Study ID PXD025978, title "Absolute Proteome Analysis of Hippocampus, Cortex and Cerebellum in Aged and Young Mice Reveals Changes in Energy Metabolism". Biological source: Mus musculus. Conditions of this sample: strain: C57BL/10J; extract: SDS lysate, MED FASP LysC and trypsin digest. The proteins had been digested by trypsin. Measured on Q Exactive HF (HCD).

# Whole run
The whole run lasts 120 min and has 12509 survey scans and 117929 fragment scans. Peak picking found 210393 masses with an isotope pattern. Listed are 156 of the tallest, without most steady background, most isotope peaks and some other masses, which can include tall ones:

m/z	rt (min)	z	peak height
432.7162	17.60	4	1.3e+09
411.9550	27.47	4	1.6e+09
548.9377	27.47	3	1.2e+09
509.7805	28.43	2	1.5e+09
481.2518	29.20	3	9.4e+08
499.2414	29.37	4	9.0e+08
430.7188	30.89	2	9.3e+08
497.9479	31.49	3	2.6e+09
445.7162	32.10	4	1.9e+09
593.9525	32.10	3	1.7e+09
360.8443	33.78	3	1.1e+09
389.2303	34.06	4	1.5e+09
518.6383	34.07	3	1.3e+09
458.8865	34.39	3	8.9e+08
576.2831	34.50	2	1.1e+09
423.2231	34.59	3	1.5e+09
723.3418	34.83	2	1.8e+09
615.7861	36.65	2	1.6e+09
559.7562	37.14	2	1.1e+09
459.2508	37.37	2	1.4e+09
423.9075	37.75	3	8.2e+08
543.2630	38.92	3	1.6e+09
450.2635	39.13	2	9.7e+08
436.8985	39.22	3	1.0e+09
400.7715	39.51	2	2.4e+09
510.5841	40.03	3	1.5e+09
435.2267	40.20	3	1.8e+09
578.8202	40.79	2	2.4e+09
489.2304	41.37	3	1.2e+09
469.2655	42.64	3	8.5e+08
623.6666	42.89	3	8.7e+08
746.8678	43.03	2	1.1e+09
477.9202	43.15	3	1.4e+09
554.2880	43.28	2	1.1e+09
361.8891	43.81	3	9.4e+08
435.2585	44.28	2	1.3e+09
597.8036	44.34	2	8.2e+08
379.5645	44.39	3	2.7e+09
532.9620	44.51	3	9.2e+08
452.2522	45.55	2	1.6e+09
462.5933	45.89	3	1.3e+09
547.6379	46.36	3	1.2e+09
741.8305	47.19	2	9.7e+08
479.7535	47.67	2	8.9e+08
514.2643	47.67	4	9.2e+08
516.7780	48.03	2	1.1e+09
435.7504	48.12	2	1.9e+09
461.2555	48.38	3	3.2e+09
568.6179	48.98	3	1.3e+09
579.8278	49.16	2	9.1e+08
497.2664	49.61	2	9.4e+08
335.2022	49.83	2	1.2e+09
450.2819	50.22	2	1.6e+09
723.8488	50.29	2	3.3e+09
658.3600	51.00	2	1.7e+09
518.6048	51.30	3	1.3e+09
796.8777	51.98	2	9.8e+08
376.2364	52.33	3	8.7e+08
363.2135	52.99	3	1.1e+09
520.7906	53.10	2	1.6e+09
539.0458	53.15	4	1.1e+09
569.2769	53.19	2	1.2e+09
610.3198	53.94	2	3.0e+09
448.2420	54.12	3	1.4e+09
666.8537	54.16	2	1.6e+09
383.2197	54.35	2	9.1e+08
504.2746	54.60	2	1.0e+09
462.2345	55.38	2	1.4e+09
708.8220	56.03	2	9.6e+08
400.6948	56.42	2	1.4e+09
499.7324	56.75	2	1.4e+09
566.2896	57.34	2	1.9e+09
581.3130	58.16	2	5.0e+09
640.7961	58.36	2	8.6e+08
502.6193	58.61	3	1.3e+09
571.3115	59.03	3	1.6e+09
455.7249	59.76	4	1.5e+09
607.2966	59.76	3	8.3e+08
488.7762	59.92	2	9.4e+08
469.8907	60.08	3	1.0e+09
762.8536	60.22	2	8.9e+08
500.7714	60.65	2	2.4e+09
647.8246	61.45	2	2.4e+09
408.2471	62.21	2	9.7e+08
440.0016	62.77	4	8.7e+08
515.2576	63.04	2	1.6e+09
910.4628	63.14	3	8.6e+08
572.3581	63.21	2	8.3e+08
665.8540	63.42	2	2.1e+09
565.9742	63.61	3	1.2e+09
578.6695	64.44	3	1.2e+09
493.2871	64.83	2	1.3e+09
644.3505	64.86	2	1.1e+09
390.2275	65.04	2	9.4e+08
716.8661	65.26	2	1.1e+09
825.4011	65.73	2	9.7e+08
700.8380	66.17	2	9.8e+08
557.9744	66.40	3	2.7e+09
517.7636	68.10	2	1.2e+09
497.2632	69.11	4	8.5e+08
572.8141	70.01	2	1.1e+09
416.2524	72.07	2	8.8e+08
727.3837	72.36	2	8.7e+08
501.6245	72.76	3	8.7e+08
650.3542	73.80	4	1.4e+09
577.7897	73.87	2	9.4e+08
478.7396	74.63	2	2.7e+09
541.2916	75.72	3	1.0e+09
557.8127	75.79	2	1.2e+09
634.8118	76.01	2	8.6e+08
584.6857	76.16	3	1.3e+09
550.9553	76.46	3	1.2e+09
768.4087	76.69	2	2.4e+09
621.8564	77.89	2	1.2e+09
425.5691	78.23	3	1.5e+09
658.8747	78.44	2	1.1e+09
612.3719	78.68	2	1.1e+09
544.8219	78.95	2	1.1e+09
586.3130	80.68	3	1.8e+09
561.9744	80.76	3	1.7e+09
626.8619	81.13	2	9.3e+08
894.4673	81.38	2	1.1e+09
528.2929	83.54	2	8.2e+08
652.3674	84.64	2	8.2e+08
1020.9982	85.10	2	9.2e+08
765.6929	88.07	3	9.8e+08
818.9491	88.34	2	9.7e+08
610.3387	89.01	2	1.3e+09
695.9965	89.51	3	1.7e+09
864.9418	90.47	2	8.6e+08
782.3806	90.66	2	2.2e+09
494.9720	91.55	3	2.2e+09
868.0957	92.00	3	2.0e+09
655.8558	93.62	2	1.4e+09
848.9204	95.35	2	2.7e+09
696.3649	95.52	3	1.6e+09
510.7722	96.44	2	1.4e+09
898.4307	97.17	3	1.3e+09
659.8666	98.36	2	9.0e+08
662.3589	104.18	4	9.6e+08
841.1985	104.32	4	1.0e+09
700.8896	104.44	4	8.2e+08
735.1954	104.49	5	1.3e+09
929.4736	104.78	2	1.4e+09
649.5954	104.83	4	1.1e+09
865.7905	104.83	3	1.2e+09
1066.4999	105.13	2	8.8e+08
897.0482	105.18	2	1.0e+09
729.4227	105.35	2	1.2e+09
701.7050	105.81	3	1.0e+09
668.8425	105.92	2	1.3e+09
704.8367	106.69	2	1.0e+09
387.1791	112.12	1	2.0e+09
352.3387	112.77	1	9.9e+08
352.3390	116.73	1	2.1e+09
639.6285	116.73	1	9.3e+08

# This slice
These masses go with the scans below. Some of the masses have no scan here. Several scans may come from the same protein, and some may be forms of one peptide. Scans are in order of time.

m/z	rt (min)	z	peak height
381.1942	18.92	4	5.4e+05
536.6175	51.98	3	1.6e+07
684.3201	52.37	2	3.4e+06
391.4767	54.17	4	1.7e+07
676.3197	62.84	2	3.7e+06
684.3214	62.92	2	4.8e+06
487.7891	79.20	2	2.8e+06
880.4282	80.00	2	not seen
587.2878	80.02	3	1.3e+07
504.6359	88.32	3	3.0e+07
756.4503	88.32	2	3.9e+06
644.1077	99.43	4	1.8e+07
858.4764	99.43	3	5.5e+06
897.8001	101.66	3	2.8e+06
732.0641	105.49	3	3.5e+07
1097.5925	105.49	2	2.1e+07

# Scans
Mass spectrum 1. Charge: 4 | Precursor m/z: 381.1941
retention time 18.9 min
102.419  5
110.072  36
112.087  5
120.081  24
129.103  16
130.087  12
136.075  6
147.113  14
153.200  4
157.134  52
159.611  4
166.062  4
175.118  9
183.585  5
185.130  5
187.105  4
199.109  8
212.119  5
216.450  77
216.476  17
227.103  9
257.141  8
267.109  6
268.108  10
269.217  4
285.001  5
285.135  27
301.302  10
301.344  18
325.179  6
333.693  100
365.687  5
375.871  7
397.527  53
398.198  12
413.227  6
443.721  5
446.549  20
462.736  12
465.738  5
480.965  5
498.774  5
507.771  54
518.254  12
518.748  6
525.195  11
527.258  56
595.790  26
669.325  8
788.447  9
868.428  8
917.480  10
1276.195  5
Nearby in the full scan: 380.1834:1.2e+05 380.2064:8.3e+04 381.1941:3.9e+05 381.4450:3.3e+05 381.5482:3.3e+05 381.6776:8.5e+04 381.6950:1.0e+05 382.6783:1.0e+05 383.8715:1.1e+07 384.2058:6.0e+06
Best hit: AIFHEEEPRHTR
Reliability: 99%
Protein: AP-3 complex subunit delta-1 (Ap3d1, O54774)
Matched peaks: 110.07 [Imm-H] | 112.09 [Imm-R-NH3] | 120.08 [Imm-F] | 157.13 [a2] | 175.12 [y1] | 185.13 [b2] | 199.11 [internal-EP-CO] | 227.10 [internal-EP] | 257.14 [internal-FH-CO] | 267.11 [internal-HE] | 285.14 [internal-FH] | 325.18 [y5-NH3++] | 333.69 [y5++] | 397.53 [y9+++] | 413.23 [y3] | 446.55 [y10+++] | 462.74 [y7++] | 518.25 [y8-H2O++] | 518.75 [y8-NH3++] | 525.20 [internal-HEEE] | 527.26 [y8++] | 595.79 [y9++] | 669.33 [y10++]

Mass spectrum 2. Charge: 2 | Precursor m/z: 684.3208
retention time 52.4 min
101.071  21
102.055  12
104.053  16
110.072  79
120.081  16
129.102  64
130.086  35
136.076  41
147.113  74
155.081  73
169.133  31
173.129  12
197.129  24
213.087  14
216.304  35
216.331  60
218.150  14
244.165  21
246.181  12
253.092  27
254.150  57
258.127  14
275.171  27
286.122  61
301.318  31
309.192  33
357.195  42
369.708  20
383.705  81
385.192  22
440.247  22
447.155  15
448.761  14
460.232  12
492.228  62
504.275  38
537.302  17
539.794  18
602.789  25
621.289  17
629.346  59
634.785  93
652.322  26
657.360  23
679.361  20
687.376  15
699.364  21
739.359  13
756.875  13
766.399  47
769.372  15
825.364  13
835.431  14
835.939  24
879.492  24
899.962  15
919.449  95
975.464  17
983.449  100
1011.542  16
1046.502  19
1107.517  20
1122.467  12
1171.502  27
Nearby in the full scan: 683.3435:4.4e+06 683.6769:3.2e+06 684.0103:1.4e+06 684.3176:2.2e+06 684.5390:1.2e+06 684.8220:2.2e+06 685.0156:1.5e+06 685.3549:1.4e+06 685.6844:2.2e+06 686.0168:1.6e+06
Best hit: VPGMPM[Oxidation]SDQYVK
Reliability: 99%
Protein: AP-3 complex subunit delta-1 (Ap3d1, O54774)
Matched peaks: 101.07 [Imm-Q] | 104.05 [Imm-M] | 129.10 [y1-H2O] | 130.09 [y1-NH3] | 136.08 [Imm-Y] | 147.11 [y1] | 169.13 [a2] | 197.13 [b2] | 246.18 [y2] | 254.15 [b3] | 286.12 [internal-PGM] | 357.20 [a4] | 385.19 [b4] | 447.16 [internal-PM[Oxidation]SD] | 460.23 [y8-CH4SO++] | 492.23 [y8++] | 537.30 [y4] | 602.79 [y11-CH4SO++] | 634.79 [y11++] | 652.32 [y5] | 739.36 [y6] | 919.45 [y8-CH4SO] | 983.45 [y8] | 1107.52 [y10-CH4SO] | 1122.47 [b10] | 1171.50 [y10]

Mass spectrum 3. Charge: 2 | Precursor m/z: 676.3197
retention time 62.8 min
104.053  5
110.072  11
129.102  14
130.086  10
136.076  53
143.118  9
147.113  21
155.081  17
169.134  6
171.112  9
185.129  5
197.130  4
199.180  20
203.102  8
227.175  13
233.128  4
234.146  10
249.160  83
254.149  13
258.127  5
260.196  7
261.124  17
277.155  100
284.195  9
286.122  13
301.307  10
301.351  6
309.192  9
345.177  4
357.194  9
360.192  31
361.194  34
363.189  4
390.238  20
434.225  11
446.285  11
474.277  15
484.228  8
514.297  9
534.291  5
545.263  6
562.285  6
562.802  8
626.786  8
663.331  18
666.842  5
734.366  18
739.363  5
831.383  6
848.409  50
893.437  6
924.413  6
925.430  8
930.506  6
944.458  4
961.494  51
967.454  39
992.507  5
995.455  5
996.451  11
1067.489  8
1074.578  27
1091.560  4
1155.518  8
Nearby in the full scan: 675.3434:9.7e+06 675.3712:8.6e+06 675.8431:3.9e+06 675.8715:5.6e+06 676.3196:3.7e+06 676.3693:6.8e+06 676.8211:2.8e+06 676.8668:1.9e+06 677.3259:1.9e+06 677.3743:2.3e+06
Relative to scan 2, this peptide measures about 16.00 Da lighter. Shared peaks include scan 2's b2, b3, y1 and y6. Shifted by that mass, divided by the ion's charge: that scan's y8 to 967.45, y8++ to 484.23, y10 to 1155.52, y11++ to 626.79.
Best hit: VPGMPMSDQYVK
Reliability: 99%
Protein: AP-3 complex subunit delta-1 (Ap3d1, O54774)
Matched peaks: 104.05 [Imm-M] | 129.10 [y1-H2O] | 130.09 [y1-NH3] | 136.08 [Imm-Y] | 147.11 [y1] | 169.13 [a2] | 197.13 [b2] | 254.15 [b3] | 484.23 [y8++] | 626.79 [y11++] | 739.36 [y6] | 967.45 [y8] | 1155.52 [y10]
Likely also present: YLILNATQAESK (2+), giving 234.15 [y2] | 277.16 [b2] | 363.19 [y3] | 390.24 [b3] | 434.23 [y4] | 562.29 [y5] | 663.33 [y6] | 734.37 [y7] | 848.41 [y8] | 961.49 [y9] | 1074.58 [y10]

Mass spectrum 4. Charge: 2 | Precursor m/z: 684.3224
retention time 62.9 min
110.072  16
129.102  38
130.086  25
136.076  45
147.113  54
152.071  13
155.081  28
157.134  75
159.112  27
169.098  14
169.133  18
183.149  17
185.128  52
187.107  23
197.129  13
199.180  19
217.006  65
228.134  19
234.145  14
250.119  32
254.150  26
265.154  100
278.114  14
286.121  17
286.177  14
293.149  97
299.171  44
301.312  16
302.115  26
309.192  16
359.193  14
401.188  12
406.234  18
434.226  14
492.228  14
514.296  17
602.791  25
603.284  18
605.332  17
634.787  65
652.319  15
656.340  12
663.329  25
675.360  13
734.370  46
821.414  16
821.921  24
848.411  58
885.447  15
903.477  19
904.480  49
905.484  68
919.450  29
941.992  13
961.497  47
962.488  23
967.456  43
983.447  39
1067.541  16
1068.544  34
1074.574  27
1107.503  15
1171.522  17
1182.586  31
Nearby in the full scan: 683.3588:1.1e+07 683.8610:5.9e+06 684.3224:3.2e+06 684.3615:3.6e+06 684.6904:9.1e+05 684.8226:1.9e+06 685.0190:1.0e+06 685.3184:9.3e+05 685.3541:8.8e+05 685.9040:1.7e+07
The same precursor as scan 2, but 11 min later. Shared peaks include scan 2's b2, b3, y1, y5, y8, y8++, y10 and y11++.
Best hit: VPGMPM[Oxidation]SDQYVK
Reliability: 50%
Alternative assignments: VPGM[Oxidation]PMSDQYVK - 45%
Protein: AP-3 complex subunit delta-1 (Ap3d1, O54774)
Matched peaks under the best match: 129.10 [y1-H2O] | 130.09 [y1-NH3] | 136.08 [Imm-Y] | 147.11 [y1] | 169.13 [a2] | 197.13 [b2] | 254.15 [b3] | 492.23 [y8++] | 602.79 [y11-CH4SO++] | 634.79 [y11++] | 652.32 [y5] | 919.45 [y8-CH4SO] | 983.45 [y8] | 1171.52 [y10]

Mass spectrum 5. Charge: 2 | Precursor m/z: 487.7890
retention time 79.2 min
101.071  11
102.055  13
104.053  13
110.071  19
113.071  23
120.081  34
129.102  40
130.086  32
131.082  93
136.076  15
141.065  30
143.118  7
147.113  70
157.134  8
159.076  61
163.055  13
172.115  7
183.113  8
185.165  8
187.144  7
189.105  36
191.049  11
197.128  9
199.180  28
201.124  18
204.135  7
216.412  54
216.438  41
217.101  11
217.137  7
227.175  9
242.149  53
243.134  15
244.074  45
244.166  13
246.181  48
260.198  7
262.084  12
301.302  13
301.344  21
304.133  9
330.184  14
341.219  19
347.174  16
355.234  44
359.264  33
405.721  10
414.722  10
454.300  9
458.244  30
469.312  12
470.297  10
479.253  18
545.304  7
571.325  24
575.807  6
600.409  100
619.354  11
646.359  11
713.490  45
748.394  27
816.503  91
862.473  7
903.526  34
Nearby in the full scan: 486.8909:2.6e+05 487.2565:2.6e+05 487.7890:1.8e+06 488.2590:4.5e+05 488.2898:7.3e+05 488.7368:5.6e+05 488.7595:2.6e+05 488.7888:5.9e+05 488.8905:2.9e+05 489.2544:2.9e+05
Best hit: ASCILQLVK
Reliability: 99%
Protein: AP-3 complex subunit delta-1 (Ap3d1, O54774)
Matched peaks: 101.07 [Imm-Q] | 129.10 [y1-H2O] | 130.09 [y1-NH3] | 131.08 [a2] | 141.07 [b2-H2O] | 147.11 [y1] | 159.08 [b2] | 163.06 [internal-SC-CO] | 189.11 [internal-CI-CO] | 191.05 [internal-SC] | 199.18 [internal-IL-CO] | 217.10 [internal-CI] | 227.18 [internal-IL] | 242.15 [internal-LQ] | 244.07 [b3-H2O] | 244.17 [y4++] | 246.18 [y2] | 262.08 [b3] | 304.13 [internal-SCI] | 330.18 [internal-CIL] | 341.22 [internal-QLV] | 355.23 [internal-ILQ] | 359.26 [y3] | 454.30 [internal-LQLV] | 458.24 [internal-CILQ] | 469.31 [y4-H2O] | 470.30 [y4-NH3] | 600.41 [y5] | 713.49 [y6] | 816.50 [y7] | 903.53 [y8]

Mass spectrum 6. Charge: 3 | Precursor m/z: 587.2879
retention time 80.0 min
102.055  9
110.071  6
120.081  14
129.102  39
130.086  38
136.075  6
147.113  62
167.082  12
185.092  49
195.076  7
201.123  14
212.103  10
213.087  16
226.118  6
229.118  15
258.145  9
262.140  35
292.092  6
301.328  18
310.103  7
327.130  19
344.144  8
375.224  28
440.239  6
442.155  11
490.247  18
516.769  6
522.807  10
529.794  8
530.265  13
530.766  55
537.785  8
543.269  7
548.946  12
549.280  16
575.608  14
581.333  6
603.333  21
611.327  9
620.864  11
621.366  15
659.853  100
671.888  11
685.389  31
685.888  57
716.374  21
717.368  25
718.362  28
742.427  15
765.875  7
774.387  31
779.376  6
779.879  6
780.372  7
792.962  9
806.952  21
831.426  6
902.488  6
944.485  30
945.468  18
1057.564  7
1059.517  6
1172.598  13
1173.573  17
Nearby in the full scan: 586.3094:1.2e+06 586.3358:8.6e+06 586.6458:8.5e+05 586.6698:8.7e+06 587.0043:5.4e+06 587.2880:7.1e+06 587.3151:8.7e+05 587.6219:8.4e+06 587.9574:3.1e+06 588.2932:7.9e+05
Best hit: DPNDPYRALDIDLDK
Reliability: 99%
Protein: AP-3 complex subunit delta-1 (Ap3d1, O54774)
Matched peaks: 129.10 [y1-H2O] | 130.09 [y1-NH3] | 136.08 [Imm-Y] | 147.11 [y1] | 185.09 [a2] | 195.08 [b2-H2O] | 201.12 [internal-LD-CO] | 212.10 [internal-PN] | 213.09 [b2] | 229.12 [internal-LD] | 262.14 [y2] | 310.10 [b3-NH3] | 327.13 [b3] | 344.14 [internal-DID] | 375.22 [y3] | 442.16 [b4] | 490.25 [y4] | 529.79 [y9++] | 548.95 [y14+++] | 549.28 [y14+++ isotope] | 603.33 [y5] | 611.33 [y10++] | 659.85 [y11++] | 716.37 [internal-PYRALD] | 717.37 [y12++] | 718.36 [y6] | 765.88 [y13-NH3++] | 774.39 [y13++] | 902.49 [y8]

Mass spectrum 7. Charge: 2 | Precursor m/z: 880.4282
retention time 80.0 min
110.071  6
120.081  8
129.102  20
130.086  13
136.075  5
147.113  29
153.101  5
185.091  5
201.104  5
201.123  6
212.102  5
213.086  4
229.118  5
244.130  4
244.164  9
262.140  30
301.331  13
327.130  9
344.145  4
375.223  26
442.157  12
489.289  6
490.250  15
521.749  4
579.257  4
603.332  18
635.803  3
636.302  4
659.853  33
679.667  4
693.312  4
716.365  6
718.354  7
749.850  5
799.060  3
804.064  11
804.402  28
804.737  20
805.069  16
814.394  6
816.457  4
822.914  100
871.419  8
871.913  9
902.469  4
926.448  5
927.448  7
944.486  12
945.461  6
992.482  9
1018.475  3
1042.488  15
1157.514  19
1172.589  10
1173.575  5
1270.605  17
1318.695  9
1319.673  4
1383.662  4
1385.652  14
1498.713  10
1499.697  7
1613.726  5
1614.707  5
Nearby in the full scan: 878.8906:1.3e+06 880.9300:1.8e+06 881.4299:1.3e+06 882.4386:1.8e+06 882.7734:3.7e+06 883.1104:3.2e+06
The same neutral mass as scan 6, at another charge and at about the same time. The peaks in common include scan 6's y1, y2, y3, y4, y5, y6, y8 and y11++.
Best hit: DPNDPYRALDIDLDK
Reliability: 99%
Protein: AP-3 complex subunit delta-1 (Ap3d1, O54774)
Matched peaks: 129.10 [y1-H2O] | 130.09 [y1-NH3] | 136.08 [Imm-Y] | 147.11 [y1] | 185.09 [a2] | 201.12 [internal-LD-CO] | 212.10 [internal-PN] | 213.09 [b2] | 229.12 [internal-LD] | 244.13 [y2-H2O] | 262.14 [y2] | 327.13 [b3] | 344.15 [internal-DID] | 375.22 [y3] | 442.16 [b4] | 490.25 [y4] | 521.75 [b9++] | 579.26 [b10++] | 603.33 [y5] | 635.80 [b11++] | 636.30 [b11++ isotope] | 659.85 [y11++] | 693.31 [b12++] | 718.35 [y6] | 749.85 [b13++] | 814.39 [y14-NH3++] | 822.91 [y14++] | 871.42 [parent-H2O++] | 871.91 [parent-NH3++] | 902.47 [y8] | 1042.49 [b9] | 1157.51 [b10] | 1270.61 [b11] | 1318.70 [y11] | 1385.65 [b12] | 1498.71 [b13] | 1613.73 [b14]

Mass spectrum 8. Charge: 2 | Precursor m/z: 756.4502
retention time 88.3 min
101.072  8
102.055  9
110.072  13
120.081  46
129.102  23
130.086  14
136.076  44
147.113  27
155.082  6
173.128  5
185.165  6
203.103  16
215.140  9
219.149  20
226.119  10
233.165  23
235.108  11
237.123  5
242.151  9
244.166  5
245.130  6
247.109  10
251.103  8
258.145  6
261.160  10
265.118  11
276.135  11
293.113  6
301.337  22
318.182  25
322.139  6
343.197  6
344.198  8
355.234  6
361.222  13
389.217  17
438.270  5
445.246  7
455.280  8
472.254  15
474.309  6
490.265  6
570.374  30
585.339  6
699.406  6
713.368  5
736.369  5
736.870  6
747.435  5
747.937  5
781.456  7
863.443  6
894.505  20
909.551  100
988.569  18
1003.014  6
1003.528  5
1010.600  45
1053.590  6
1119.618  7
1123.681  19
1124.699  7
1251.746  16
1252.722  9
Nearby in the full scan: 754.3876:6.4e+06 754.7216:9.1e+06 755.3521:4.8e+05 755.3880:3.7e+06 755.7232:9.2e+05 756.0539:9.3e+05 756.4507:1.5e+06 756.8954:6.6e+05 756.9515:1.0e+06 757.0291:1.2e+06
Best hit: LFGALTPLEPRLGK
Reliability: 99%
Protein: AP-3 complex subunit delta-1 (Ap3d1, O54774)
Matched peaks: 102.06 [Imm-E] | 120.08 [Imm-F] | 129.10 [y1-H2O] | 130.09 [y1-NH3] | 147.11 [y1] | 215.14 [internal-LT] | 233.17 [a2] | 242.15 [internal-GAL] | 261.16 [b2] | 276.14 [internal-FGA] | 318.18 [b3] | 343.20 [internal-GALT] | 361.22 [a4] | 389.22 [b4] | 455.28 [y8++] | 570.37 [y5] | 585.34 [b6-H2O] | 747.94 [parent-NH3++] | 909.55 [y8] | 1010.60 [y9] | 1123.68 [y10] | 1251.75 [y12]

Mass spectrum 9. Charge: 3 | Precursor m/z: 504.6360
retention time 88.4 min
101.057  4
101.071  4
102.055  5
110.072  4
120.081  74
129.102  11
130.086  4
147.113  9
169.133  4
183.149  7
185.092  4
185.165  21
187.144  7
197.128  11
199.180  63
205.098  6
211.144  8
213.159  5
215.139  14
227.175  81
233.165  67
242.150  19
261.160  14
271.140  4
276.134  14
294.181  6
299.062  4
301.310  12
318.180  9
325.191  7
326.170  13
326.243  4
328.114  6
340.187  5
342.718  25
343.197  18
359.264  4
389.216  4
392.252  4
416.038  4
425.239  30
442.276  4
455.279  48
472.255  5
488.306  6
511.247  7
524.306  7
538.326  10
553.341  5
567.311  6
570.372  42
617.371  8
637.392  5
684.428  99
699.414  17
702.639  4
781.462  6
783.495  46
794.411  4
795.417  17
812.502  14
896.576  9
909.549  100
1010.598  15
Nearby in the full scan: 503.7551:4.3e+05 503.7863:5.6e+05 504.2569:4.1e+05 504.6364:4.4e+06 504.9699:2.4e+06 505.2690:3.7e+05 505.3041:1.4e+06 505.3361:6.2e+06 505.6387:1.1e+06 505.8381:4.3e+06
Same neutral mass as scan 8, at another charge and at about the same time. The peaks in common include scan 8's b2, b3, b4, y1, y5, y8, y8++ and y9.
Best hit: LFGALTPLEPRLGK
Reliability: 99%
Protein: AP-3 complex subunit delta-1 (Ap3d1, O54774)
Matched peaks: 102.06 [Imm-E] | 120.08 [Imm-F] | 129.10 [y1-H2O] | 130.09 [y1-NH3] | 147.11 [y1] | 233.17 [a2] | 242.15 [internal-GAL] | 261.16 [b2] | 276.13 [internal-FGA] | 318.18 [b3] | 340.19 [internal-PLE] | 343.20 [internal-GALT] | 389.22 [b4] | 455.28 [y8++] | 553.34 [y5-NH3] | 570.37 [y5] | 617.37 [y12-H2O++] | 699.41 [y6] | 812.50 [y7] | 909.55 [y8] | 1010.60 [y9]

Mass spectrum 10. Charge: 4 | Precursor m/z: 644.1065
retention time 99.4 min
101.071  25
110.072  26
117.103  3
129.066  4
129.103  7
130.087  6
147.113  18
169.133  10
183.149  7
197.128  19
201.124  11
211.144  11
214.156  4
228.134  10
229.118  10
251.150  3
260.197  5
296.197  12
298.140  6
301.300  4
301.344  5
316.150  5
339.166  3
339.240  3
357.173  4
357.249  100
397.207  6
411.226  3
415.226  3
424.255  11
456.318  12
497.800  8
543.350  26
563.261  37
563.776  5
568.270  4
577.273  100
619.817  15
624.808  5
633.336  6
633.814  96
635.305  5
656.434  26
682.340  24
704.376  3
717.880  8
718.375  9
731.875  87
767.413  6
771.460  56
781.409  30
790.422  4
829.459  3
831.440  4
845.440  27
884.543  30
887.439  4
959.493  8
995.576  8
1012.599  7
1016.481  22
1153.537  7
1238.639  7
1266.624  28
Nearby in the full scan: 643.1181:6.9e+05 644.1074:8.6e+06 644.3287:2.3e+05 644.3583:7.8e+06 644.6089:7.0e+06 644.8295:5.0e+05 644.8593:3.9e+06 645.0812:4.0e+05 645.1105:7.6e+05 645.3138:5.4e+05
Best hit: RYQDAPGVEHIPVVQIDLSVPLK
Reliability: 99%
Protein: AP-3 complex subunit delta-1 (Ap3d1, O54774)
Matched peaks: 101.07 [Imm-Q] | 110.07 [Imm-H] | 129.10 [y1-H2O] | 130.09 [y1-NH3] | 147.11 [y1] | 169.13 [internal-PV-CO] | 183.15 [internal-IP-CO] | 197.13 [internal-PV] | 201.12 [internal-LS] | 211.14 [internal-IP] | 228.13 [internal-VQ] | 229.12 [internal-VE] | 251.15 [internal-HI] | 260.20 [y2] | 296.20 [internal-PVV] | 298.14 [internal-DLS-H2O] | 316.15 [internal-DLS] | 339.24 [y3-H2O] | 357.17 [b6-H2O++] | 357.25 [y3] | 424.26 [internal-PVVQ] | 456.32 [y4] | 497.80 [y9-H2O++] | 543.35 [y5] | 563.26 [b4] | 568.27 [b10-H2O++] | 577.27 [b10++] | 624.81 [b11-H2O++] | 633.34 [internal-PGVEHI] | 633.81 [b11++] | 656.43 [y6] | 682.34 [b12++] | 731.88 [b13++] | 771.46 [y7] | 781.41 [b14++] | 845.44 [b15++] | 884.54 [y8] | 887.44 [b8] | 959.49 [b17++] | 995.58 [y9-NH3] | 1012.60 [y9] | 1016.48 [b9] | 1153.54 [b10] | 1266.62 [b11]

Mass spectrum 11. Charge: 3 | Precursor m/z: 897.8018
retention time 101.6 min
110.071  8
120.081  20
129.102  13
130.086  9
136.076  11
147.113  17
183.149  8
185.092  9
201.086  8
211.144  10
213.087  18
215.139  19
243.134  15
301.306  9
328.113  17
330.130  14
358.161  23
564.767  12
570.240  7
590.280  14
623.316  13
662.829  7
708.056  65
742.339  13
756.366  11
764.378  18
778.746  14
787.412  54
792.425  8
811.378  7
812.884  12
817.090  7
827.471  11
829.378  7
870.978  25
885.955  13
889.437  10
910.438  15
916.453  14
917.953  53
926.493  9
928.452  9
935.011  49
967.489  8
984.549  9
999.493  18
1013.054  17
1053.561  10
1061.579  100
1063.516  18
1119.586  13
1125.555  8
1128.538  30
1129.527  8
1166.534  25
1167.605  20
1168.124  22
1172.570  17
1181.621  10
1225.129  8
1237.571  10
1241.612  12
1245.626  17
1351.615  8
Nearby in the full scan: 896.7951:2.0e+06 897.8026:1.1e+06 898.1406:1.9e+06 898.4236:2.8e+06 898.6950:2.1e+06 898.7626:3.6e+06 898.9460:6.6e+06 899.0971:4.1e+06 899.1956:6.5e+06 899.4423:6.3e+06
Best hit: LEDPDPGVQSAAVNVICELARRNPK
Reliability: 90%
Protein: AP-3 complex subunit delta-1 (Ap3d1, O54774)
Matched peaks: 129.10 [y1-H2O] | 130.09 [y1-NH3] | 147.11 [y1] | 215.14 [a2] | 243.13 [b2] | 328.11 [internal-DPD] | 358.16 [b3] | 570.24 [b5] | 778.75 [y22+++] | 817.09 [y23+++] | 827.47 [y15++] | 870.98 [y16++] | 926.49 [y17-NH3++] | 935.01 [y17++] | 984.55 [y18++] | 1013.05 [y19++] | 1061.58 [y20++] | 1167.61 [b22++] | 1225.13 [y23++]
Likely also present: AYHEQLSVAEITNACFEPANQMVK (3+), giving 787.41 [y7] | 829.38 [b7] | 916.45 [y8] | 928.45 [b8] | 999.49 [b9] | 1128.54 [b10] | 1166.53 [y10] | 1237.57 [y11] | 1241.61 [b11] | 1351.62 [y12]

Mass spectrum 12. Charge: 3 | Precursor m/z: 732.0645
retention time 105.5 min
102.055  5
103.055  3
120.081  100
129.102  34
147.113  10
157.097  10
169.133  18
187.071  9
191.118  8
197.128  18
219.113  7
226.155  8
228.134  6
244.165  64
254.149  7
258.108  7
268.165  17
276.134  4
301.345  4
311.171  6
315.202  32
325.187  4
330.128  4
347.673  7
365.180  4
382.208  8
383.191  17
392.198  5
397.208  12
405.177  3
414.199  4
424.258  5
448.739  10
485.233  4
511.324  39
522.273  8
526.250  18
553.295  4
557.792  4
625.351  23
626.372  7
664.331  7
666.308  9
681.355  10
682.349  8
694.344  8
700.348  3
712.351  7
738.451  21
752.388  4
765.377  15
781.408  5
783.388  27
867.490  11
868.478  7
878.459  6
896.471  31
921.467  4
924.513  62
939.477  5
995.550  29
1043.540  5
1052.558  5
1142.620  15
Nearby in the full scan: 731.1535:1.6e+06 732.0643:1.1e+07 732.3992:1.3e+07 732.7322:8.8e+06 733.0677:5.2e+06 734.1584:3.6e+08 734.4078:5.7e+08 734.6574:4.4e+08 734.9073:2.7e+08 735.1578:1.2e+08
Best hit: GVPVAEEVSALFAGELNPVAPK
Reliability: 99%
Protein: AP-3 complex subunit delta-1 (Ap3d1, O54774)
Matched peaks: 102.06 [Imm-E] | 120.08 [Imm-F] | 129.10 [a2] | 147.11 [y1] | 157.10 [b2] | 169.13 [internal-VP-CO] | 187.07 [internal-GE] | 191.12 [internal-FA-CO] | 197.13 [internal-VP] | 219.11 [internal-FA] | 226.16 [a3] | 228.13 [internal-LN] | 244.17 [y2] | 254.15 [b3] | 258.11 [internal-AGE] | 268.17 [internal-PVA] | 276.13 [internal-FAG] | 311.17 [internal-NPV] | 315.20 [y3] | 325.19 [internal-LNP] | 330.13 [internal-AEE] | 382.21 [internal-NPVA] | 397.21 [internal-PVAE] | 405.18 [internal-FAGE] | 414.20 [internal-GELN] | 424.26 [b5] | 511.32 [y5] | 526.25 [internal-PVAEE] | 553.30 [b6] | 664.33 [b7-H2O] | 738.45 [y7] | 781.41 [b8] | 867.49 [y8] | 921.47 [b10-H2O] | 924.51 [y9] | 939.48 [b10] | 995.55 [y10] | 1052.56 [b11] | 1142.62 [y11]

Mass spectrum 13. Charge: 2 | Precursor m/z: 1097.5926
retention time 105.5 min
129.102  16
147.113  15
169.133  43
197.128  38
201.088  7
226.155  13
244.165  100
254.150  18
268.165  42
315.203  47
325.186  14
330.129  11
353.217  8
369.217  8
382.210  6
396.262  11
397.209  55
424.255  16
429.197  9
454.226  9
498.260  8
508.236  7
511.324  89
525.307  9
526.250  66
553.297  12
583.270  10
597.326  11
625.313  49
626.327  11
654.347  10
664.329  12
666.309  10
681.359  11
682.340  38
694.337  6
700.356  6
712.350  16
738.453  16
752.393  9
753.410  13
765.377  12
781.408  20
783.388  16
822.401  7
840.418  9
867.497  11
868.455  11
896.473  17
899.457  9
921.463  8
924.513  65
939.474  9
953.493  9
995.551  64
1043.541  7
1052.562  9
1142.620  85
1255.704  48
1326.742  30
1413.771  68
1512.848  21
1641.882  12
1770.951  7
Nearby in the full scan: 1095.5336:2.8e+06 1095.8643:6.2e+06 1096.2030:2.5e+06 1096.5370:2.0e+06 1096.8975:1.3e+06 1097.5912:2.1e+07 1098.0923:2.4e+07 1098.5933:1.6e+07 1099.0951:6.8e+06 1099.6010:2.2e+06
Same neutral mass as scan 12, at another charge and at about the same time. Shared peaks include scan 12's y2, y3, y5, y7, y8, y9, y10 and y11.
Best hit: GVPVAEEVSALFAGELNPVAPK
Reliability: 99%
Protein: AP-3 complex subunit delta-1 (Ap3d1, O54774)
Matched peaks: 129.10 [a2] | 147.11 [y1] | 169.13 [internal-VP-CO] | 197.13 [internal-VP] | 201.09 [internal-AE] | 226.16 [a3] | 244.17 [y2] | 254.15 [b3] | 268.17 [internal-PVA] | 315.20 [y3] | 325.19 [internal-LNP] | 330.13 [internal-AEE] | 353.22 [b4] | 382.21 [internal-NPVA] | 396.26 [y4-H2O] | 397.21 [internal-PVAE] | 424.26 [b5] | 429.20 [internal-VAEE] | 511.32 [y5] | 526.25 [internal-PVAEE] | 553.30 [b6] | 654.35 [a7] | 664.33 [b7-H2O] | 682.34 [b7] | 738.45 [y7] | 753.41 [a8] | 781.41 [b8] | 867.50 [y8] | 921.46 [b10-H2O] | 924.51 [y9] | 939.47 [b10] | 995.55 [y10] | 1052.56 [b11] | 1142.62 [y11] | 1255.70 [y12] | 1326.74 [y13] | 1413.77 [y14] | 1512.85 [y15] | 1641.88 [y16]

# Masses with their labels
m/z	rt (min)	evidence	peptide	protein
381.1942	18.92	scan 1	AIFHEEEPRHTR	Ap3d1
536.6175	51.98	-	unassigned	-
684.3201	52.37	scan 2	VPGMPM[Oxidation]SDQYVK	Ap3d1
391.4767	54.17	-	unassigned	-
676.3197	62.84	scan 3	VPGMPMSDQYVK	Ap3d1
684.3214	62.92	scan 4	VPGMPM[Oxidation]SDQYVK (site uncertain)	Ap3d1
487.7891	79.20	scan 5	ASCILQLVK	Ap3d1
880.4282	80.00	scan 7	DPNDPYRALDIDLDK	Ap3d1
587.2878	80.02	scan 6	DPNDPYRALDIDLDK	Ap3d1
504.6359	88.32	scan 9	LFGALTPLEPRLGK	Ap3d1
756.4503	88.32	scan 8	LFGALTPLEPRLGK	Ap3d1
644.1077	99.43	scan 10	RYQDAPGVEHIPVVQIDLSVPLK	Ap3d1
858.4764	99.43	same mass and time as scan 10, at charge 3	RYQDAPGVEHIPVVQIDLSVPLK	Ap3d1
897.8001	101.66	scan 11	LEDPDPGVQSAAVNVICELARRNPK	Ap3d1
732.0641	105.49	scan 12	GVPVAEEVSALFAGELNPVAPK	Ap3d1
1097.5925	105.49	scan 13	GVPVAEEVSALFAGELNPVAPK	Ap3d1

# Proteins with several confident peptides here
- Scans 1, 2, 3, 4, 5, 6, 7, 8, 9, 10, 11, 12 and 13: 8 peptides of AP-3 complex subunit delta-1 (Ap3d1, O54774). These scans cover residues 192-216, 244-257, 572-580, 589-610, 643-654, 692-726 and 790-804 of its 1199 residues.